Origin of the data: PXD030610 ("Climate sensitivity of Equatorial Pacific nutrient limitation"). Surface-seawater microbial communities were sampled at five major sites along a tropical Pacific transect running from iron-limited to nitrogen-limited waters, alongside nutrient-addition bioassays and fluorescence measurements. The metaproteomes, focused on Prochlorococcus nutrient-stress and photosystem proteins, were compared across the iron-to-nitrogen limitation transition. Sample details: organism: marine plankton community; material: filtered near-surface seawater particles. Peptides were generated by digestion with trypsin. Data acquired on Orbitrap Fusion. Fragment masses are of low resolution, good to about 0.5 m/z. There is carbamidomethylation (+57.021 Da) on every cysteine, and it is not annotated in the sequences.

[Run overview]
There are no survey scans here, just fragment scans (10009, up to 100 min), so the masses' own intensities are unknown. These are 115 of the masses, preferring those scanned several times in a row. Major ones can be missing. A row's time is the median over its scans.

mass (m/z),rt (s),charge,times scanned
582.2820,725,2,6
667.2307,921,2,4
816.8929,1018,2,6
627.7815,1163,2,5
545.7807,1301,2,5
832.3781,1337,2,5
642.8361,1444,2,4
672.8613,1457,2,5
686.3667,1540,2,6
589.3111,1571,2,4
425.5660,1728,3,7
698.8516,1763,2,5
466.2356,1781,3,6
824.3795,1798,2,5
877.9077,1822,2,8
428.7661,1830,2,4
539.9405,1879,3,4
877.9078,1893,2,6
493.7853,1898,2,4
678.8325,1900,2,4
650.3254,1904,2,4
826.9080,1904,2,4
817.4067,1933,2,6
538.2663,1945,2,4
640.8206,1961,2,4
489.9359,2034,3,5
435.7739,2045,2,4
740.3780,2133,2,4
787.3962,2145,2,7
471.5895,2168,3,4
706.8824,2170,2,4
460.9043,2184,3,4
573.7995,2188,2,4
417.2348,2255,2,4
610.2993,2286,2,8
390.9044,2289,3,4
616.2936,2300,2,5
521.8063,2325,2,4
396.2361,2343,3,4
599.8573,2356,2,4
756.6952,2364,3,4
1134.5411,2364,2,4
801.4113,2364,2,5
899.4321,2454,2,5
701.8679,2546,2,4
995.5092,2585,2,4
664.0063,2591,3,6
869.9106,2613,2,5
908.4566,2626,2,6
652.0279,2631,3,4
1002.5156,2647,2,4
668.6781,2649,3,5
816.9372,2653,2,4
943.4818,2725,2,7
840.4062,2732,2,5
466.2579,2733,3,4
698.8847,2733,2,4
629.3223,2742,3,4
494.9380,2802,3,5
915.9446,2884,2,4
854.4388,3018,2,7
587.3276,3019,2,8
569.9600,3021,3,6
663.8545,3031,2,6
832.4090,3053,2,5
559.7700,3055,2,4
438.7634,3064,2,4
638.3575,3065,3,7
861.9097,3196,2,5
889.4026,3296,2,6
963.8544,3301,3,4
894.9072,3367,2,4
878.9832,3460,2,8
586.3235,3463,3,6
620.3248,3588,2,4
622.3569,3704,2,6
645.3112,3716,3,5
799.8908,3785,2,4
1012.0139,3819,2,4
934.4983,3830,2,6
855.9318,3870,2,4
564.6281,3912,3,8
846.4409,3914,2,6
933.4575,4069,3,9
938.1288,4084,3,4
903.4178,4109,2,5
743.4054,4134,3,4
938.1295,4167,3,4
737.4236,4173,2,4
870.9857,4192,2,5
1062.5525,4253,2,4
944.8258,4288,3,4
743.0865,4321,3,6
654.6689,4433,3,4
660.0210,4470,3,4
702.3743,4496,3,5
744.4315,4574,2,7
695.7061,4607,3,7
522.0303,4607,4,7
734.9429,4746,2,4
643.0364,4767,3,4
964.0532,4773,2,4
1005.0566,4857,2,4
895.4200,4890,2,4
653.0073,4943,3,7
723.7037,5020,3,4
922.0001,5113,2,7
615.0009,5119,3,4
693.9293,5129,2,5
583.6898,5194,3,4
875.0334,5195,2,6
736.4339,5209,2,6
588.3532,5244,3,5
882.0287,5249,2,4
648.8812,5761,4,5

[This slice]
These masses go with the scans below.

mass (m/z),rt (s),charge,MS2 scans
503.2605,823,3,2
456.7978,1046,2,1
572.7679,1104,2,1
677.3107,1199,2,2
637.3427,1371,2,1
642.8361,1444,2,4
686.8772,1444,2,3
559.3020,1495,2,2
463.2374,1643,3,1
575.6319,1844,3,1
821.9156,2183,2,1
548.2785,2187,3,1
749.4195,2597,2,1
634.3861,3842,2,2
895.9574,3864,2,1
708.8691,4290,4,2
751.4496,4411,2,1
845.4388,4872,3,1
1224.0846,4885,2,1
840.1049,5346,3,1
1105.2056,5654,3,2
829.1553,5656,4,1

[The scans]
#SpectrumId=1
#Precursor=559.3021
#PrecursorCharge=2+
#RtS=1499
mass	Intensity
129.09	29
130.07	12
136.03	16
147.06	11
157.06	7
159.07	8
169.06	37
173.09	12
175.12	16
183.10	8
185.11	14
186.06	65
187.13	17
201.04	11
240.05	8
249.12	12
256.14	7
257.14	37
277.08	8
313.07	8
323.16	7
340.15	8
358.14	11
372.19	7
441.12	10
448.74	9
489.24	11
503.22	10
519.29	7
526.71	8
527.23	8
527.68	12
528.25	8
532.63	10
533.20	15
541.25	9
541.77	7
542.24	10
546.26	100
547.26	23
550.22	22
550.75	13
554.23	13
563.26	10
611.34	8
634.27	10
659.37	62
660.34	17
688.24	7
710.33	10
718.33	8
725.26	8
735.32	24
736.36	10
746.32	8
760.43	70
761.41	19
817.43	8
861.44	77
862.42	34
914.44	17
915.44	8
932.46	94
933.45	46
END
Best match: GQATTLGNSLR
How sure: 0.99
Next best: none found
Peak identities:
  157.06 y1-H2O
  169.06 b2-NH3
  175.12 y1
  186.06 b2
  240.05 b3-NH3
  257.14 b3
  340.15 b4-H2O
  358.14 b4
  441.12 b5-H2O
  489.24 y4
  546.26 y5
  547.26 y5 13C
  550.22 p-H2O(2+)
  554.23 b6-H2O
  611.34 b7-H2O
  659.37 y6
  660.34 y6 13C
  725.26 b8-H2O
  760.43 y7
  761.41 y7 13C
  861.44 y8
  862.42 y8 13C
  914.44 y9-H2O
  932.46 y9
  933.45 y9 13C

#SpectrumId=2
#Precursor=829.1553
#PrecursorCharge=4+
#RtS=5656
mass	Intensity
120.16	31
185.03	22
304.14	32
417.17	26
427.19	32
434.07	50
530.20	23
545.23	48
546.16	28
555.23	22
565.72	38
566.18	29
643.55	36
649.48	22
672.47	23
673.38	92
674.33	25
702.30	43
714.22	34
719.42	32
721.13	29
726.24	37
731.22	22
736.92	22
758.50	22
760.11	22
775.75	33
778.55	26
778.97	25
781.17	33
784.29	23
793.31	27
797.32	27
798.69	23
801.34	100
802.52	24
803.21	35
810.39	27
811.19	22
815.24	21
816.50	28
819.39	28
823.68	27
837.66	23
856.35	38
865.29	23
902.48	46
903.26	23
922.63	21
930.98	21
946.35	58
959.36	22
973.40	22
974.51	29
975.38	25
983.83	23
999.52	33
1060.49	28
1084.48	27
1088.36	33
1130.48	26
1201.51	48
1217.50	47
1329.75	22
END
Best match: LELAQFDELAAFSQFASDLDEATQQQLER
How sure: 0.99
Next best: none found
Peak identities:
  120.16 immonium F
  304.14 y2
  417.17 y3
  427.19 b4
  530.20 b9(2+)
  545.23 y4
  555.23 b5
  673.38 y5
  702.30 b6
  784.29 y6-NH3
  793.31 y14-H2O(2+)
  801.34 y6
  856.35 b15(2+)
  902.48 y7
  930.98 y16-H2O(2+)
  946.35 b8
  973.40 y8
  974.51 y17-H2O(2+)
  1084.48 y9-H2O
  1130.48 b10
  1201.51 b11
  1217.50 y10

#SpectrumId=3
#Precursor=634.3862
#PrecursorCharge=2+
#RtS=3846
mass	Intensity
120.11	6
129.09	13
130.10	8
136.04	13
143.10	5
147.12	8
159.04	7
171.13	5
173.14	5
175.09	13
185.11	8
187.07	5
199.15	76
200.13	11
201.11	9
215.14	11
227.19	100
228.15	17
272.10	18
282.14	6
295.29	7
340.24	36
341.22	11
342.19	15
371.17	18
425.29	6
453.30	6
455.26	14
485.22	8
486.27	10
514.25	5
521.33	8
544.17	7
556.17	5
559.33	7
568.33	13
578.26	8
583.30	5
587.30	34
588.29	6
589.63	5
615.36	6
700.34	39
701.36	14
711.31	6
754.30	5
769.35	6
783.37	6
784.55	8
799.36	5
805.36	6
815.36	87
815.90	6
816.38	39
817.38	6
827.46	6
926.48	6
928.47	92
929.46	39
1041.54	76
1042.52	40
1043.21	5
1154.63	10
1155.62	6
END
Best match: ILILDITDVPR
How sure: 0.99
Next best: none found
Peak identities:
  175.09 y1
  199.15 a2
  227.19 b2
  272.10 y2
  340.24 b3
  371.17 y3
  425.29 a4
  453.30 b4
  486.27 y4
  521.33 y9(2+)
  568.33 b5
  578.26 y10(2+)
  587.30 y5
  588.29 y5 13C
  700.34 y6
  701.36 y6 13C
  815.36 y7
  928.47 y8
  929.46 y8 13C
  1041.54 y9
  1042.52 y9 13C
  1154.63 y10
  1155.62 y10 13C

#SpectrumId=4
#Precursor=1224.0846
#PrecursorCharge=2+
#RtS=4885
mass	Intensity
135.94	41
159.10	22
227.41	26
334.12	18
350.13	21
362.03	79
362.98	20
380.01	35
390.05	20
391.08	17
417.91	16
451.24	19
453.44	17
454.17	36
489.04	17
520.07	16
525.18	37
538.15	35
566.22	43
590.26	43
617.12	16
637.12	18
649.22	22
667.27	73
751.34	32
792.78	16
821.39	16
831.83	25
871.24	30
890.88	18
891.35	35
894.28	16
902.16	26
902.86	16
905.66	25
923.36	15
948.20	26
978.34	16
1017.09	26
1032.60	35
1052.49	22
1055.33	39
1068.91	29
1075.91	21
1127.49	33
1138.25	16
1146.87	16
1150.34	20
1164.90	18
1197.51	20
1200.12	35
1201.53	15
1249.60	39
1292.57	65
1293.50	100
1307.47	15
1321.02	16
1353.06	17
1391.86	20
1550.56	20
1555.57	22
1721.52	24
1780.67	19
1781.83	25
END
Best match: DTYWTPEYVPLDTDLLACFK
How sure: 0.90
Next best: none found
Peak identities:
  135.94 immonium Y
  159.10 immonium W
  362.03 b3-H2O
  362.98 b3-H2O 13C
  380.01 b3
  454.17 y3
  525.18 y4
  538.15 a4
  566.22 b4
  649.22 b5-H2O
  667.27 b5
  751.34 y6
  891.35 y15(2+)
  1127.49 a9
  1292.57 y11
  1391.86 y12

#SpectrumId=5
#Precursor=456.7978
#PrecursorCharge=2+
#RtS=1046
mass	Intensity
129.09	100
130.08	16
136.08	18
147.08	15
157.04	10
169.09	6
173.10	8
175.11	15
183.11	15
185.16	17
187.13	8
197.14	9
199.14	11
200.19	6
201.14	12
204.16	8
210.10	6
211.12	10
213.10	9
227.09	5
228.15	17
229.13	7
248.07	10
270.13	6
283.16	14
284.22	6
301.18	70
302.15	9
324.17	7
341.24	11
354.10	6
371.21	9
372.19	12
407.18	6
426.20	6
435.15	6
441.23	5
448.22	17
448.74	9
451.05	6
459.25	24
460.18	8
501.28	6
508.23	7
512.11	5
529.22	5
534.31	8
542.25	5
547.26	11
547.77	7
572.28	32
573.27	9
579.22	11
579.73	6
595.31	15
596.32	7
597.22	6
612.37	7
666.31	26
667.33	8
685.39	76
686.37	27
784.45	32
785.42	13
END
Best match: KVIISAPGK
How sure: 0.99
Next best: none found
Peak identities:
  129.09 y1-H2O
  147.08 y1
  204.16 y2
  210.10 b2-H2O
  211.12 b2-NH3
  228.15 b2
  283.16 y3-H2O
  301.18 y3
  324.17 b3-NH3
  341.24 b3
  372.19 y4
  441.23 y5-H2O
  459.25 y5
  460.18 y5 13C
  572.28 y6
  573.27 y6 13C
  595.31 b6-NH3
  596.32 b6-NH3 13C
  612.37 b6
  685.39 y7
  686.37 y7 13C
  784.45 y8
  785.42 y8 13C

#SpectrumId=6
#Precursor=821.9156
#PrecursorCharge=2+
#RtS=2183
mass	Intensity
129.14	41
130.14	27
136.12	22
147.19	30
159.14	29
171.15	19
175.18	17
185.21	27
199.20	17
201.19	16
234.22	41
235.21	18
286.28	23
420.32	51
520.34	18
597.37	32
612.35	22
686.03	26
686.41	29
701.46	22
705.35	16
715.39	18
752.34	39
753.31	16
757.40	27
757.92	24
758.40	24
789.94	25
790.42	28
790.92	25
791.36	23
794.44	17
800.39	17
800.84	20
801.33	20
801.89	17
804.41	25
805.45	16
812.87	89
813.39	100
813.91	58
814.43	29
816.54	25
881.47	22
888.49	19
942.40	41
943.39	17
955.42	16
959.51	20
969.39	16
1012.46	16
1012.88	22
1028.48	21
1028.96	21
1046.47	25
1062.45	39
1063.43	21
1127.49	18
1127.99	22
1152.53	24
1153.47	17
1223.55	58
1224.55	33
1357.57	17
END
Best match: ERPVDSGSNPLAWSK
How sure: 0.99
Next best: none found
Peak identities:
  129.14 y1-H2O
  147.19 y1
  159.14 immonium W
  234.22 y2
  286.28 b2
  420.32 y3
  520.34 b10(2+)
  597.37 b5
  612.35 b12(2+)
  701.46 y6
  757.40 y14(2+)
  813.39 p-H2O(2+)
  942.40 b9
  943.39 b9 13C
  959.51 y9
  1046.47 y10
  1152.53 b11
  1153.47 b11 13C
  1223.55 b12
  1224.55 b12 13C

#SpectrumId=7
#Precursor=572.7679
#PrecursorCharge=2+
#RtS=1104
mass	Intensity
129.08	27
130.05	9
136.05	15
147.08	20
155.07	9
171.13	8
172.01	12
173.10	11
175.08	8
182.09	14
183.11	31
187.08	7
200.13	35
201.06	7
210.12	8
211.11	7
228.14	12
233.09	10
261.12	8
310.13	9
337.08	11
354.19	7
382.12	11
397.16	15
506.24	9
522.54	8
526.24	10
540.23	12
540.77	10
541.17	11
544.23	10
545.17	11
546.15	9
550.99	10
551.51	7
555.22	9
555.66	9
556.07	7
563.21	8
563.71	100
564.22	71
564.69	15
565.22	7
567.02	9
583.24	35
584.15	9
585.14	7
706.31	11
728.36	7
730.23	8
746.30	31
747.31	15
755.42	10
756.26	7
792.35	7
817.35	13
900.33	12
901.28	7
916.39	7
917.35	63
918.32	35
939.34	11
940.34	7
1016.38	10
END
Best match: QVGNYGESYK
How sure: 0.99
Next best: none found
Peak identities:
  129.08 y1-H2O
  136.05 immonium Y
  147.08 y1
  200.13 a2
  210.12 b2-H2O
  228.14 b2
  310.13 y2
  382.12 b4-NH3
  397.16 y3
  526.24 y4
  544.23 b5-H2O
  545.17 b5-NH3
  563.71 p-H2O(2+)
  583.24 y5
  584.15 y5 13C
  728.36 y6-H2O
  730.23 b7-H2O
  746.30 y6
  747.31 y6 13C
  817.35 b8-H2O
  900.33 y8-NH3
  901.28 y8-NH3 13C
  917.35 y8
  918.32 y8 13C
  1016.38 y9

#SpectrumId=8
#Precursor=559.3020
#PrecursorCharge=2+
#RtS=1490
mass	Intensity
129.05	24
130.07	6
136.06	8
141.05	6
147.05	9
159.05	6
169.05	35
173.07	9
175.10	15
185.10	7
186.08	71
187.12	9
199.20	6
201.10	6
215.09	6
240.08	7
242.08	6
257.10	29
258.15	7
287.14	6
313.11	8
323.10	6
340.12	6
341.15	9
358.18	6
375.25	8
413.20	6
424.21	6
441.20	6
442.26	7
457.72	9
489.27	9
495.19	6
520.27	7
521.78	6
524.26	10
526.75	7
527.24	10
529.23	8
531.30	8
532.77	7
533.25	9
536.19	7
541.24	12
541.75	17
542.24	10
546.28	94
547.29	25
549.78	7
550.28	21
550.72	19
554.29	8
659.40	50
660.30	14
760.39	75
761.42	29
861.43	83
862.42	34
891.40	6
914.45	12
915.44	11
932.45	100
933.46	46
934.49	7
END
The same precursor as scan 1 and at about the same time. Shared peaks include scan 1's b3, y1, y4, y5, y6, y7, y8 and y9.
Best match: GQATTLGNSLR
How sure: 0.99
Next best: none found
Peak identities:
  169.05 b2-NH3
  175.10 y1
  186.08 b2
  240.08 b3-NH3
  257.10 b3
  340.12 b4-H2O
  341.15 b4-NH3
  375.25 y3
  441.20 b5-H2O
  442.26 b5-NH3
  457.72 y9-H2O(2+)
  489.27 y4
  529.23 y5-NH3
  546.28 y5
  547.29 y5 13C
  550.28 p-H2O(2+)
  554.29 b6-H2O
  659.40 y6
  660.30 y6 13C
  760.39 y7
  761.42 y7 13C
  861.43 y8
  862.42 y8 13C
  914.45 y9-H2O
  932.45 y9
  933.46 y9 13C

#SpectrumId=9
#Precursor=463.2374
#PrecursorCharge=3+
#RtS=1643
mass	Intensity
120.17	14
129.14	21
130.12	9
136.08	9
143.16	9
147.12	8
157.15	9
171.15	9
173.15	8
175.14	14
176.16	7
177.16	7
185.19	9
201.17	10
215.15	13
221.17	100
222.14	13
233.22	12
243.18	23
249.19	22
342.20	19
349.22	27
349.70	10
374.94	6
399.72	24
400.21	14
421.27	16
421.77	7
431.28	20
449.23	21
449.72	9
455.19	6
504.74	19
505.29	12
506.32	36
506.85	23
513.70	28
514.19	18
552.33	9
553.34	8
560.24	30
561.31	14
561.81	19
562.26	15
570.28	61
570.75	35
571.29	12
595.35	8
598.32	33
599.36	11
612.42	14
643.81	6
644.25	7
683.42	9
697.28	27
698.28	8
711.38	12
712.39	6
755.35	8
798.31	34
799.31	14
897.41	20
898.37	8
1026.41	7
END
Best match: TFIEVTHEANAR
How sure: 0.99
Next best: none found
Peak identities:
  120.17 immonium F
  175.14 y1
  221.17 a2
  249.19 b2
  342.20 y3-H2O
  349.22 y6(2+)
  399.72 y7(2+)
  431.28 y4
  449.23 y8(2+)
  513.70 y9(2+)
  560.24 y5
  561.31 y5 13C
  570.28 y10(2+)
  598.32 b11-H2O(2+)
  644.25 y11(2+)
  697.28 y6
  698.28 y6 13C
  798.31 y7
  799.31 y7 13C
  897.41 y8
  898.37 y8 13C
  1026.41 y9

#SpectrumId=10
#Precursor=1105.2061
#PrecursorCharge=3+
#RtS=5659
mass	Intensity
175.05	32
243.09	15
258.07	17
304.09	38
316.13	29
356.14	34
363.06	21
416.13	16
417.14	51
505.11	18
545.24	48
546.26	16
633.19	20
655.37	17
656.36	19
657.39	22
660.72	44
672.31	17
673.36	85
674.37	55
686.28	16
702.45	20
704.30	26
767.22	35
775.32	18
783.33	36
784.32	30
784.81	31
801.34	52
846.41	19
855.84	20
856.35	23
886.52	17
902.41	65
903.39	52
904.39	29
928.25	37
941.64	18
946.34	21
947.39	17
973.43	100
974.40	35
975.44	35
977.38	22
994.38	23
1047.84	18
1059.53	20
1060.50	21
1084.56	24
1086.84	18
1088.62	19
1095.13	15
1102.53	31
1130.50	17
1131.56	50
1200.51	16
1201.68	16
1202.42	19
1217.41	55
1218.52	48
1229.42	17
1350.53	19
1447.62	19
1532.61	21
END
Same neutral mass as scan 2, in a different charge state and at about the same time. Shared peaks include that scan's y2, y3, y4, y5, y6, y7, y8 and y10.
Best match: LELAQFDELAAFSQFASDLDEATQQQLER
How sure: 0.99
Next best: none found
Peak identities:
  175.05 y1
  243.09 b2
  304.09 y2
  356.14 b3
  417.14 y3
  545.24 y4
  546.26 y4 13C
  655.37 y5-H2O
  656.36 y5-NH3
  673.36 y5
  702.45 b6
  783.33 y6-H2O
  801.34 y6
  856.35 b15(2+)
  902.41 y7
  946.34 b8
  973.43 y8
  974.40 y8 13C
  1059.53 b9
  1102.53 y9
  1130.50 b10
  1200.51 y10-NH3
  1217.41 y10
  1218.52 y10 13C
  1532.61 y13

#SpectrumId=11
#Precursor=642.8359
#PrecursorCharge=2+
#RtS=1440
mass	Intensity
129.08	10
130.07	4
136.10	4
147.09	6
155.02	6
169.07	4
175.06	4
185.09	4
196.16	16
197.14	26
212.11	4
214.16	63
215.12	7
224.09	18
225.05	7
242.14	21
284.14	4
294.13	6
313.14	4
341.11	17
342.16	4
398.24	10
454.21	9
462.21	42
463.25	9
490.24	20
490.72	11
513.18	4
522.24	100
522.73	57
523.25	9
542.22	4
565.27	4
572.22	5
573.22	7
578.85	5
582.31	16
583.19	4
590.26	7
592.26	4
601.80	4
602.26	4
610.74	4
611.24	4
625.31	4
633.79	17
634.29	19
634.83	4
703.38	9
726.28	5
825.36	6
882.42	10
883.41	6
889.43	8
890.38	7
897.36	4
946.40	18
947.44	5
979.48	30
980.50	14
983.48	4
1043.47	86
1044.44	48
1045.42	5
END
Best match: QLPGGEIQPAM[Oxidation]K
How sure: 0.99
Next best: none found
Peak identities:
  129.08 y1-H2O
  147.09 y1
  214.16 a2
  224.09 b2-H2O
  242.14 b2
  294.13 y2
  462.21 y4
  463.25 y4 13C
  522.24 y10(2+)
  565.27 b6-NH3
  572.22 y5-H2O
  573.22 y5-NH3
  578.85 y11(2+)
  582.31 b6
  583.19 b6 13C
  590.26 y5
  633.79 p-H2O(2+)
  703.38 y6
  889.43 y8
  946.40 y9
  947.44 y9 13C
  1043.47 y10
  1044.44 y10 13C

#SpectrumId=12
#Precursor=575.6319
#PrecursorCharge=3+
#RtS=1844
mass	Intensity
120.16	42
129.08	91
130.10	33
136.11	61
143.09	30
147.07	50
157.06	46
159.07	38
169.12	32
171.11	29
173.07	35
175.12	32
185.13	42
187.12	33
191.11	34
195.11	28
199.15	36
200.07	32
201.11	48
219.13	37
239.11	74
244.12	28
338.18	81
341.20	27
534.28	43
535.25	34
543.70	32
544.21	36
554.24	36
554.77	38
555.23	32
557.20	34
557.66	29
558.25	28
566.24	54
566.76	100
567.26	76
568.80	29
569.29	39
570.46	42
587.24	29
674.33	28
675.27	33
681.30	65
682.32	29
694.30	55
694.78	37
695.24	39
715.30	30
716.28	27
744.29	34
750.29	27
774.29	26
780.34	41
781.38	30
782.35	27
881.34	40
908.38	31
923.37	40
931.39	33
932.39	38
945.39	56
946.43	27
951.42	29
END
Best match: THVPVFVTEQM[Oxidation]VGHK
How sure: 0.99
Next best: none found
Peak identities:
  129.08 y1-H2O
  147.07 y1
  171.11 y3(2+)
  239.11 b2
  338.18 b3
  341.20 y3 or b6(2+)
  534.28 b5
  587.24 y5
  681.30 b6
  682.32 b6 13C
  694.30 y12(2+)
  715.30 y6
  780.34 b7
  945.39 y8
  946.43 y8 13C

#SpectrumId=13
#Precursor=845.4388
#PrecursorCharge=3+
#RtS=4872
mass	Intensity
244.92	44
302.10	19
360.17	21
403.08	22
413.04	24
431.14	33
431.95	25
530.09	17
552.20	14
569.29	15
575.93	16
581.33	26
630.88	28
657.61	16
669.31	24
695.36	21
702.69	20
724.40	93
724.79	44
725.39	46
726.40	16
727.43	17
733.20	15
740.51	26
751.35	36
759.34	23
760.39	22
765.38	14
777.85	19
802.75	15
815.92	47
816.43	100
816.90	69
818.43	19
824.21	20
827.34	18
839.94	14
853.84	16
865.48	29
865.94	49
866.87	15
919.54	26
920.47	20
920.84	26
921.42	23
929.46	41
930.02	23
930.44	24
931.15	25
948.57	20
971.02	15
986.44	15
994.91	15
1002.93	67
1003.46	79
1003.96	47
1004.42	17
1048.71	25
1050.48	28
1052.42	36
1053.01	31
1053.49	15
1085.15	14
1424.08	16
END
Best match: ADDEVM[Oxidation]QVLQEVIEGHPILLNR
How sure: 0.99
Next best: none found
Peak identities:
  302.10 b3
  413.04 b4-H2O
  431.14 b4
  530.09 b5
  581.33 y10(2+)
  630.88 y11(2+)
  669.31 y17(3+)
  695.36 y12(2+)
  759.34 y13(2+)
  816.43 y14(2+)
  865.94 y15(2+)
  919.54 y8
  929.46 y16(2+)
  1003.46 y17(2+)
  1048.71 y9
  1052.42 y18(2+)

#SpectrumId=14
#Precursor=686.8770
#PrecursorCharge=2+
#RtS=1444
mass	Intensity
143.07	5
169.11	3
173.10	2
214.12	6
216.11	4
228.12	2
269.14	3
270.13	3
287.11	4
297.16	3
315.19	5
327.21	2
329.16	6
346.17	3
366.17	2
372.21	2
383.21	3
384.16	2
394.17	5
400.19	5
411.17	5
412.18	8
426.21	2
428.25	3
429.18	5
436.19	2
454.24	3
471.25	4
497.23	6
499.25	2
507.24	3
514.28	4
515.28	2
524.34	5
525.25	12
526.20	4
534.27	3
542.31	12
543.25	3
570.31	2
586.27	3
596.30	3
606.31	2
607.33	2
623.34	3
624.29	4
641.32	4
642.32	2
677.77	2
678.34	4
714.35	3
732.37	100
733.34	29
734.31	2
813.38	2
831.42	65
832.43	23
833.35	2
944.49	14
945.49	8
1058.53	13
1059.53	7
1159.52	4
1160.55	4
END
Best match: AAATNIVPTSTGAAK
How sure: 0.99
Next best: none found
Peak identities:
  143.07 b2
  214.12 b3
  287.11 a4
  297.16 b4-H2O
  315.19 b4
  329.16 y4-NH3
  346.17 y4
  411.17 b5-H2O
  412.18 b5-NH3
  514.28 a6
  524.34 b6-H2O
  525.25 b6-NH3
  526.20 b6-NH3 13C
  534.27 y6
  542.31 b6
  543.25 b6 13C
  623.34 b7-H2O
  624.29 b7-NH3
  641.32 b7
  642.32 b7 13C
  714.35 y8-H2O
  732.37 y8
  733.34 y8 13C
  813.38 y9-H2O
  831.42 y9
  832.43 y9 13C
  944.49 y10
  945.49 y10 13C
  1058.53 y11
  1059.53 y11 13C
  1159.52 y12

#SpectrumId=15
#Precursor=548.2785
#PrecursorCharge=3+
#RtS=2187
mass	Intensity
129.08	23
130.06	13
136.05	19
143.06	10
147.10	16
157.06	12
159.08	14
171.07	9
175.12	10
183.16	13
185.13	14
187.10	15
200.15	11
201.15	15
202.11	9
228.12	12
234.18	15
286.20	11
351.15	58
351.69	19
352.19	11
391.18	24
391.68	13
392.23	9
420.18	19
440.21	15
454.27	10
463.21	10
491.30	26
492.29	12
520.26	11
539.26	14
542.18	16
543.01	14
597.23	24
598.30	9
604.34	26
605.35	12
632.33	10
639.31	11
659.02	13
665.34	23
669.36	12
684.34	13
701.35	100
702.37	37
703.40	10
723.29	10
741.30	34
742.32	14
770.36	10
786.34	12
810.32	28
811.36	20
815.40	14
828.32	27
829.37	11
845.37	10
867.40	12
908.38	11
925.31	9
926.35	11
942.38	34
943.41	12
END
Same neutral mass as scan 6, in a different charge state and at about the same time. Recurring here: scan 6's b2, b5, b9, b10(2+), y1, y2, y3 and y6.
Best match: ERPVDSGSNPLAWSK
How sure: 0.98
Next best: none found
Peak identities:
  129.08 y1-H2O
  147.10 y1
  159.08 immonium W
  234.18 y2
  286.20 b2
  351.15 y6(2+)
  420.18 y3
  454.27 a4
  491.30 y4
  520.26 b10(2+)
  597.23 b5
  598.30 b5 13C
  604.34 y5
  605.35 y5 13C
  684.34 b6
  701.35 y6
  702.37 y6 13C
  723.29 b7-H2O
  741.30 b7
  742.32 b7 13C
  810.32 b8-H2O
  815.40 y7
  828.32 b8
  829.37 b8 13C
  942.38 b9
  943.41 b9 13C

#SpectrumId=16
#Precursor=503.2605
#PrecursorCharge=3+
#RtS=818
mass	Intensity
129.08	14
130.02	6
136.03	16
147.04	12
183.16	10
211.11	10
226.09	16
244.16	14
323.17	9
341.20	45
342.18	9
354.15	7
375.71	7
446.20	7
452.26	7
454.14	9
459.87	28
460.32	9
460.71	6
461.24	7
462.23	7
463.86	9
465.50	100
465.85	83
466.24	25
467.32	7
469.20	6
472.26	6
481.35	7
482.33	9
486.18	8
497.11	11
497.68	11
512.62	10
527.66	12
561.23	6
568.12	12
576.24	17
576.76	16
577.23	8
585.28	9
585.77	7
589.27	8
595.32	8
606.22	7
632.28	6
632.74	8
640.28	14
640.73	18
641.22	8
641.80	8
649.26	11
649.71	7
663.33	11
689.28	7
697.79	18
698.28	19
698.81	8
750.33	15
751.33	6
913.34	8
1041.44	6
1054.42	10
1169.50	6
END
Best match: LPQQQYSGHQPPK
How sure: 0.99
Next best: none found
Peak identities:
  129.08 y1-H2O
  136.03 immonium Y
  147.04 y1
  183.16 a2
  211.11 b2
  226.09 y2-H2O
  244.16 y2
  323.17 y3-H2O
  341.20 y3
  375.71 y7(2+)
  465.50 y12(3+)
  469.20 y4
  576.24 y10-H2O(2+) or b10-NH3(2+)
  585.28 y10(2+)
  589.27 y5-NH3
  595.32 b5
  606.22 y5
  632.74 b11(2+)
  640.28 y11-H2O(2+)
  649.26 y11(2+)
  663.33 y6
  698.28 y12(2+)
  750.33 y7
  751.33 y7 13C
  913.34 y8
  1041.44 y9
  1169.50 y10

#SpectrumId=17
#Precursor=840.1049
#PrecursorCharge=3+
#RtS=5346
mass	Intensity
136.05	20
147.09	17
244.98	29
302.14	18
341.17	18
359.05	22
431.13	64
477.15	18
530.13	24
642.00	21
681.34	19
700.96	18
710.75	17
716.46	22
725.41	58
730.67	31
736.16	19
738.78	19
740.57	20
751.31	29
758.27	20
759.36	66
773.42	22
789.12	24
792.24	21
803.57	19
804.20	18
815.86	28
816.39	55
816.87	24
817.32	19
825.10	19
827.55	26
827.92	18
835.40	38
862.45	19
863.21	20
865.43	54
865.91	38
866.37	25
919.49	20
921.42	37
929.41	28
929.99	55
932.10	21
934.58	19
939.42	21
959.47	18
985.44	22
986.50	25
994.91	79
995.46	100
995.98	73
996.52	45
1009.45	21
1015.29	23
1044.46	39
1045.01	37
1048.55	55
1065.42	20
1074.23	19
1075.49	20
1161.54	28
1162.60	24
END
Compared with scan 13, the neutral mass is about 16.00 Da lighter. Recurring here: scan 13's b3, b4, b5, y8, y9 and y13(2+). Moved by the same mass, divided by the ion's charge: that scan's y17(2+) to 995.46, y18(2+) to 1044.46.
Best match: ADDEVMQVLQEVIEGHPILLNR
How sure: 0.99
Next best: none found
Peak identities:
  302.14 b3
  431.13 b4
  530.13 b5
  725.41 y6
  736.16 b13(2+)
  759.36 y13(2+)
  789.12 b7
  815.86 y14(2+)
  862.45 y7
  865.43 y15(2+)
  919.49 y8
  929.99 y16(2+)
  995.46 y17(2+)
  1044.46 y18(2+)
  1048.55 y9
  1161.54 y10
  1162.60 y10 13C

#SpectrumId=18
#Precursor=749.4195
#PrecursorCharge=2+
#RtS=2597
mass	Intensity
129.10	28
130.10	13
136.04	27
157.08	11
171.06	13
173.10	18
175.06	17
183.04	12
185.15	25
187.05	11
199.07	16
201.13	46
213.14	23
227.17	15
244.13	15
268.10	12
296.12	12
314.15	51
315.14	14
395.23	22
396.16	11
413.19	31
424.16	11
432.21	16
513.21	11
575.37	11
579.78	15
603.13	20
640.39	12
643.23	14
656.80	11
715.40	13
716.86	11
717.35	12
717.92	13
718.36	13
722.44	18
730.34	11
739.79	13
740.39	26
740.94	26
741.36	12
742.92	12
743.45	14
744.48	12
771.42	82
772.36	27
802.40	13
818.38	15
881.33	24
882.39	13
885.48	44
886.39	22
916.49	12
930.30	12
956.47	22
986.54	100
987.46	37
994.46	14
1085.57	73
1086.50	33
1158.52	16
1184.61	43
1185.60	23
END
Best match: EAIVVTNPELSAVR
How sure: 0.99
Next best: none found
Peak identities:
  157.08 y1-H2O
  173.10 a2
  175.06 y1
  183.04 b2-H2O
  201.13 b2
  296.12 b3-H2O
  314.15 b3
  395.23 b4-H2O
  413.19 b4
  432.21 y4
  740.39 p-H2O(2+)
  771.42 y7
  772.36 y7 13C
  885.48 y8
  886.39 y8 13C
  986.54 y9
  987.46 y9 13C
  1085.57 y10
  1086.50 y10 13C
  1184.61 y11
  1185.60 y11 13C

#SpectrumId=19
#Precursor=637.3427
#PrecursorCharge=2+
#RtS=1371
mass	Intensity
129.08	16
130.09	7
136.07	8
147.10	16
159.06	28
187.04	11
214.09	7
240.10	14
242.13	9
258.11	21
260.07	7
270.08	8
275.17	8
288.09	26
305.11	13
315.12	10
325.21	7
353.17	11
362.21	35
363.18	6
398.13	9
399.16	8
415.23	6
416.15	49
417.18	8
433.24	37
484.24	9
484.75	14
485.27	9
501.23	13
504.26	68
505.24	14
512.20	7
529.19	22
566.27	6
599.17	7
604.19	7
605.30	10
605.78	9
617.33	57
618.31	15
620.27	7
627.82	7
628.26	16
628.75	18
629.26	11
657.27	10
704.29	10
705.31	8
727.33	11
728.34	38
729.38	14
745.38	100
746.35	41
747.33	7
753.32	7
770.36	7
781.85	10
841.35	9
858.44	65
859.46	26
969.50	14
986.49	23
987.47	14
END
Best match: GTQQELLAASQK
How sure: 0.95
Next best: none found
Peak identities:
  129.08 y1-H2O
  147.10 y1
  159.06 b2
  258.11 y2-NH3
  270.08 b3-NH3
  275.17 y2
  362.21 y3
  363.18 y3 13C
  398.13 b4-NH3
  433.24 y4
  504.26 y5
  505.24 y5 13C
  617.33 y6
  618.31 y6 13C
  628.26 p-H2O(2+)
  657.27 b6
  753.32 b7-NH3
  770.36 b7
  841.35 b8
  859.46 y8
  969.50 y9-H2O

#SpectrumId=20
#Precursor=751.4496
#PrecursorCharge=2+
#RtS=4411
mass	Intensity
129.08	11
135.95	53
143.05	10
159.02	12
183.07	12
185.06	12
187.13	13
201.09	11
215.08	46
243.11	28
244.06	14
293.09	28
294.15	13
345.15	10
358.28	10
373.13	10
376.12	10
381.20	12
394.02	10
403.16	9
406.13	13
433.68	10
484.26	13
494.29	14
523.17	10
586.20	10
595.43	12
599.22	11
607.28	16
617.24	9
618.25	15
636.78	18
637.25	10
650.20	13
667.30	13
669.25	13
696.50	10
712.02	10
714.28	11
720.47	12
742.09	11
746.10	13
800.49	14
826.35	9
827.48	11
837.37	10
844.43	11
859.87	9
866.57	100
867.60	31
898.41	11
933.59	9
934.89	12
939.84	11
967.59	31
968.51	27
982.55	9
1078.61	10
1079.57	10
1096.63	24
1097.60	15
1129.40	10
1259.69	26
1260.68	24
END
Best match: EIYETPGLLLLIK
How sure: 0.99
Next best: none found
Peak identities:
  129.08 y1-H2O
  135.95 immonium Y
  215.08 a2
  243.11 b2
  373.13 y3
  406.13 b3
  484.26 y9(2+)
  618.25 b5-H2O
  866.57 y8
  867.60 y8 13C
  967.59 y9
  1078.61 y10-H2O
  1079.57 y10-NH3
  1096.63 y10
  1097.60 y10 13C
  1259.69 y11
  1260.68 y11 13C

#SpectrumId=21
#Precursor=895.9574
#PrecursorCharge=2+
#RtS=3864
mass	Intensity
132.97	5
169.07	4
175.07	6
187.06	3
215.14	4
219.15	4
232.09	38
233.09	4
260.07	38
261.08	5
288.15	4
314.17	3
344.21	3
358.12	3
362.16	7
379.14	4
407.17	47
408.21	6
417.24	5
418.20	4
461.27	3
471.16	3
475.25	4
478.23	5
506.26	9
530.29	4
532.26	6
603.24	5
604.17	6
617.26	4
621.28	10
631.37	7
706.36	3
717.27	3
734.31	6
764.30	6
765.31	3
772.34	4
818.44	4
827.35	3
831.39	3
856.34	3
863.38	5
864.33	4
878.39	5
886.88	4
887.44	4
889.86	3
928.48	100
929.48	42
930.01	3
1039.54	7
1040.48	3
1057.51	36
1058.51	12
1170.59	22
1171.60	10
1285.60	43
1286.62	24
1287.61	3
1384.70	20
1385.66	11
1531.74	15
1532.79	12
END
Best match: CVFVDLEPTVIDEVR
How sure: 0.99
Next best: none found
Peak identities:
  132.97 a1
  175.07 y1
  232.09 a2
  260.07 b2
  379.14 a3
  407.17 b3
  408.21 b3 13C
  478.23 a4
  506.26 b4
  603.24 b5-H2O
  604.17 b5-NH3
  621.28 b5
  631.37 y5
  706.36 a6
  717.27 b6-NH3
  734.31 b6
  831.39 y7
  863.38 b7
  886.88 p-H2O(2+)
  928.48 y8
  929.48 y8 13C
  1039.54 y9-H2O
  1057.51 y9
  1058.51 y9 13C
  1170.59 y10
  1171.60 y10 13C
  1285.60 y11
  1286.62 y11 13C
  1384.70 y12
  1385.66 y12 13C
  1531.74 y13
  1532.79 y13 13C

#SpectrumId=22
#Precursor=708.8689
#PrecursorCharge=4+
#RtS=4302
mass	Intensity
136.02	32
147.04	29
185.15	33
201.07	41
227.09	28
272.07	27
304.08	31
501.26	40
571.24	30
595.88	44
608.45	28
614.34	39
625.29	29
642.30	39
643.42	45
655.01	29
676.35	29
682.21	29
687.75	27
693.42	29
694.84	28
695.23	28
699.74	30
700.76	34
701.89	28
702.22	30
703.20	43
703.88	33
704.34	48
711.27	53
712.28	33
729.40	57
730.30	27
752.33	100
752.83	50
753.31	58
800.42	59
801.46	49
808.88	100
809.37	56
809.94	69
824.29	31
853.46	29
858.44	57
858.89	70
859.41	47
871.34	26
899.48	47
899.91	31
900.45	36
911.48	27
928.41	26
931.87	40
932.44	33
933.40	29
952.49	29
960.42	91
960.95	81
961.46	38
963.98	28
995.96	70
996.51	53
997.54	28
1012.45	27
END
Best match: SGLQNAASIAGM[Oxidation]VLTTECIVADLPEKK
How sure: 0.99
Next best: none found
Peak identities:
  147.04 y1
  501.26 y4
  571.24 b6
  614.34 y5
  625.29 b7-NH3
  642.30 b7
  704.34 p-H2O(4+)
  711.27 b8-H2O
  729.40 y6
  730.30 y6 13C
  752.33 y13(2+)
  800.42 y7
  808.88 y14(2+)
  858.89 y15(2+)
  899.48 y8
  931.87 y16(2+)
  952.49 b11-H2O
  960.42 y17(2+)
  995.96 y18(2+)
  1012.45 y9

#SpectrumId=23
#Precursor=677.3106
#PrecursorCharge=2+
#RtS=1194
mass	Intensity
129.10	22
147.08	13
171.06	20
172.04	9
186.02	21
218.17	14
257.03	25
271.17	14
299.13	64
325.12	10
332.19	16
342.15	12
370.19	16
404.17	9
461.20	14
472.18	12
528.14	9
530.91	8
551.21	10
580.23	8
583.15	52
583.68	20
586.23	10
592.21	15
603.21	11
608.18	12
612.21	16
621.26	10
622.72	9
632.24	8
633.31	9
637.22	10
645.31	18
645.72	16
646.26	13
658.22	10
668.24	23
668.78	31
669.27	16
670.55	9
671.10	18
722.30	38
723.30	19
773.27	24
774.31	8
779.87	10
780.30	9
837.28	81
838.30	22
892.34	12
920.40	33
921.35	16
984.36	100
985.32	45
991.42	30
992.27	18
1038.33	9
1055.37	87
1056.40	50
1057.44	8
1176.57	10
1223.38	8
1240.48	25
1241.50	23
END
Best match: IGQAFDNM[Oxidation]ENAK
How sure: 0.99
Next best: none found
Peak identities:
  129.10 y1-H2O
  147.08 y1
  171.06 b2
  218.17 y2
  271.17 a3
  299.13 b3
  332.19 y3
  342.15 a4
  370.19 b4
  461.20 y4
  528.14 y9(2+)
  592.21 y10(2+)
  608.18 y5
  632.24 b6
  668.24 p-H2O(2+)
  722.30 y6
  723.30 y6 13C
  837.28 y7
  838.30 y7 13C
  984.36 y8
  985.32 y8 13C
  1055.37 y9
  1056.40 y9 13C
  1240.48 y11
  1241.50 y11 13C

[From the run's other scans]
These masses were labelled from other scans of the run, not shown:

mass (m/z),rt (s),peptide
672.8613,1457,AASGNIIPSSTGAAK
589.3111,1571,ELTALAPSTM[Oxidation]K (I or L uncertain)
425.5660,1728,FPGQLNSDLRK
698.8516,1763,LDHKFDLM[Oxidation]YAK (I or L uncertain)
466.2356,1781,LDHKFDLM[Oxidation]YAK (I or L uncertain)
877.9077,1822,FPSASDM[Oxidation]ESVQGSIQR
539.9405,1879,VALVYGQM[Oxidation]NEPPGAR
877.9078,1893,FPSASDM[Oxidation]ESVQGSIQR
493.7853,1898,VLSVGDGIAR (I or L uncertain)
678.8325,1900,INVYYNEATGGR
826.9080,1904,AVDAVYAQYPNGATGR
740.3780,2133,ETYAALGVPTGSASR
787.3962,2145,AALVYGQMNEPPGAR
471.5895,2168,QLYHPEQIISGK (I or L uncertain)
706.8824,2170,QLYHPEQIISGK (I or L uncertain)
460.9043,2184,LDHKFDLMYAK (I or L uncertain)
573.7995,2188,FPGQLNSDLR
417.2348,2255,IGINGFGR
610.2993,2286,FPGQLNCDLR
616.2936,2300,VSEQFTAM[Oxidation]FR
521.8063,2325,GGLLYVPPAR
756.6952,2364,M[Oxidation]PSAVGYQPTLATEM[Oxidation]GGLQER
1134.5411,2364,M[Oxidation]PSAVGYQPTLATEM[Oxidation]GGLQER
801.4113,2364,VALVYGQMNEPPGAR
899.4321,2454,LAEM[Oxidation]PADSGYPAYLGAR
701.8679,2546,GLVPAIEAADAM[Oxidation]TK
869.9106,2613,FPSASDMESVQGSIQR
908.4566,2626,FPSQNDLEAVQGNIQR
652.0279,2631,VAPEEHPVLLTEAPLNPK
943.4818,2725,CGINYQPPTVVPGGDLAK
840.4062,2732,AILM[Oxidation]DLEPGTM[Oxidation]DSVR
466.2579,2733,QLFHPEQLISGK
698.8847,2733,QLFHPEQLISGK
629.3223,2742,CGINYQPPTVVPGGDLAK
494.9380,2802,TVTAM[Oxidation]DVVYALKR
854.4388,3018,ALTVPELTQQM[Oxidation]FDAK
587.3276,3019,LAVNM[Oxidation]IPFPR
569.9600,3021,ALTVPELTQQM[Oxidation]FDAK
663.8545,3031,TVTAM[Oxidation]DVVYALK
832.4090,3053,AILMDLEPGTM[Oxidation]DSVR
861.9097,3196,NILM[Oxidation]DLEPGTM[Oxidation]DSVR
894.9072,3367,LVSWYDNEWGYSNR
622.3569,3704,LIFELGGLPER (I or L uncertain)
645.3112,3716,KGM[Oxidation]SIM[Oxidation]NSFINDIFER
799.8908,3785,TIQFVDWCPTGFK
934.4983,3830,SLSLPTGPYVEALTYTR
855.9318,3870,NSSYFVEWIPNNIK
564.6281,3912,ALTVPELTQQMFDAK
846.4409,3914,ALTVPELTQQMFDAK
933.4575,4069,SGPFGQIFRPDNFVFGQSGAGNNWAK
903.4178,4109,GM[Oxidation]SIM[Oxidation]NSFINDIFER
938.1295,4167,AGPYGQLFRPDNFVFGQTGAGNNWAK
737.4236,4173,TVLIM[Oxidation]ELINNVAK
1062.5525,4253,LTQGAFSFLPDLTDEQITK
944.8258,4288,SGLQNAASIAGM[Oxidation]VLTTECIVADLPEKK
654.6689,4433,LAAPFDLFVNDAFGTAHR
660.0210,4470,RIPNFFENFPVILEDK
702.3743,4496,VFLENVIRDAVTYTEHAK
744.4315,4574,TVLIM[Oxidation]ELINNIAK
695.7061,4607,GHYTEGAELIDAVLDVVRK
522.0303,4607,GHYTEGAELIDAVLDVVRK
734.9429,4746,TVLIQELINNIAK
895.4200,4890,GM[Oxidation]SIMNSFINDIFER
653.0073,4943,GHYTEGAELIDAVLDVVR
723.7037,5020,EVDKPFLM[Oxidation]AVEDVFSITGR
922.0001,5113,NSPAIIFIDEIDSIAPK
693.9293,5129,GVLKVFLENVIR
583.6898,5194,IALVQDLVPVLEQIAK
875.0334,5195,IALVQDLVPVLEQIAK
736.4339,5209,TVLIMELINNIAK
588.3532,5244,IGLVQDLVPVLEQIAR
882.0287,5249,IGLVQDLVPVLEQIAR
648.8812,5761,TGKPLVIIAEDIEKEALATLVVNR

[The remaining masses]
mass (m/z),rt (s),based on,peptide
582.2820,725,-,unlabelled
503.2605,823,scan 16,LPQQQYSGHQPPK
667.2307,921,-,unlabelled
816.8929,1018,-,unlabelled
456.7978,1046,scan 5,KVIISAPGK
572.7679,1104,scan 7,QVGNYGESYK
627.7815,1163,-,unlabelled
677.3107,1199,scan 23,IGQAFDNM[Oxidation]ENAK
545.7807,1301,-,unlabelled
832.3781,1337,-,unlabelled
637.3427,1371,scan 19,GTQQELLAASQK
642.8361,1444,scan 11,QLPGGEIQPAM[Oxidation]K
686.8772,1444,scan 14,AAATNIVPTSTGAAK
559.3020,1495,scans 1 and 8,GQATTLGNSLR
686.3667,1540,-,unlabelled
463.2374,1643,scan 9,TFIEVTHEANAR
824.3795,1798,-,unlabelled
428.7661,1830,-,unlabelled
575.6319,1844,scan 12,THVPVFVTEQM[Oxidation]VGHK
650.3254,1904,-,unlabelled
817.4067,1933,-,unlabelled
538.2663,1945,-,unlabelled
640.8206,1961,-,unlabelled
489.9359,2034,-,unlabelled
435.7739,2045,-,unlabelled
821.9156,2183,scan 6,ERPVDSGSNPLAWSK
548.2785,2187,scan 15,ERPVDSGSNPLAWSK
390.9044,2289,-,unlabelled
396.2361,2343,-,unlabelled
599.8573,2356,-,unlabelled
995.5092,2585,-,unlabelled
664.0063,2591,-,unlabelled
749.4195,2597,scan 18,EAIVVTNPELSAVR
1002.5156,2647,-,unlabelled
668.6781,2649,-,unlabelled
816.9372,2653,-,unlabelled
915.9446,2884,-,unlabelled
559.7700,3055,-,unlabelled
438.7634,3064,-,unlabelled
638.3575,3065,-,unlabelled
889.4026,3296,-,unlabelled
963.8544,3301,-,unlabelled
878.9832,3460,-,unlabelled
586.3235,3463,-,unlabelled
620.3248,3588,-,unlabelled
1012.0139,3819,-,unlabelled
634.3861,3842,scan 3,ILILDITDVPR
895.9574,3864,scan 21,CVFVDLEPTVIDEVR
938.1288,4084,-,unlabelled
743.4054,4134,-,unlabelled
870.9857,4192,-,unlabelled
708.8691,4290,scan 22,SGLQNAASIAGM[Oxidation]VLTTECIVADLPEKK
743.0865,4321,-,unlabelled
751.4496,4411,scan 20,EIYETPGLLLLIK
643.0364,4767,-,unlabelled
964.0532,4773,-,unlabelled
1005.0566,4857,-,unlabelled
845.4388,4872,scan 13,ADDEVM[Oxidation]QVLQEVIEGHPILLNR
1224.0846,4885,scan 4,DTYWTPEYVPLDTDLLACFK
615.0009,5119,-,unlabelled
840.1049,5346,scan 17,ADDEVMQVLQEVIEGHPILLNR
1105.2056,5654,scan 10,LELAQFDELAAFSQFASDLDEATQQQLER
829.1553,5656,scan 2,LELAQFDELAAFSQFASDLDEATQQQLER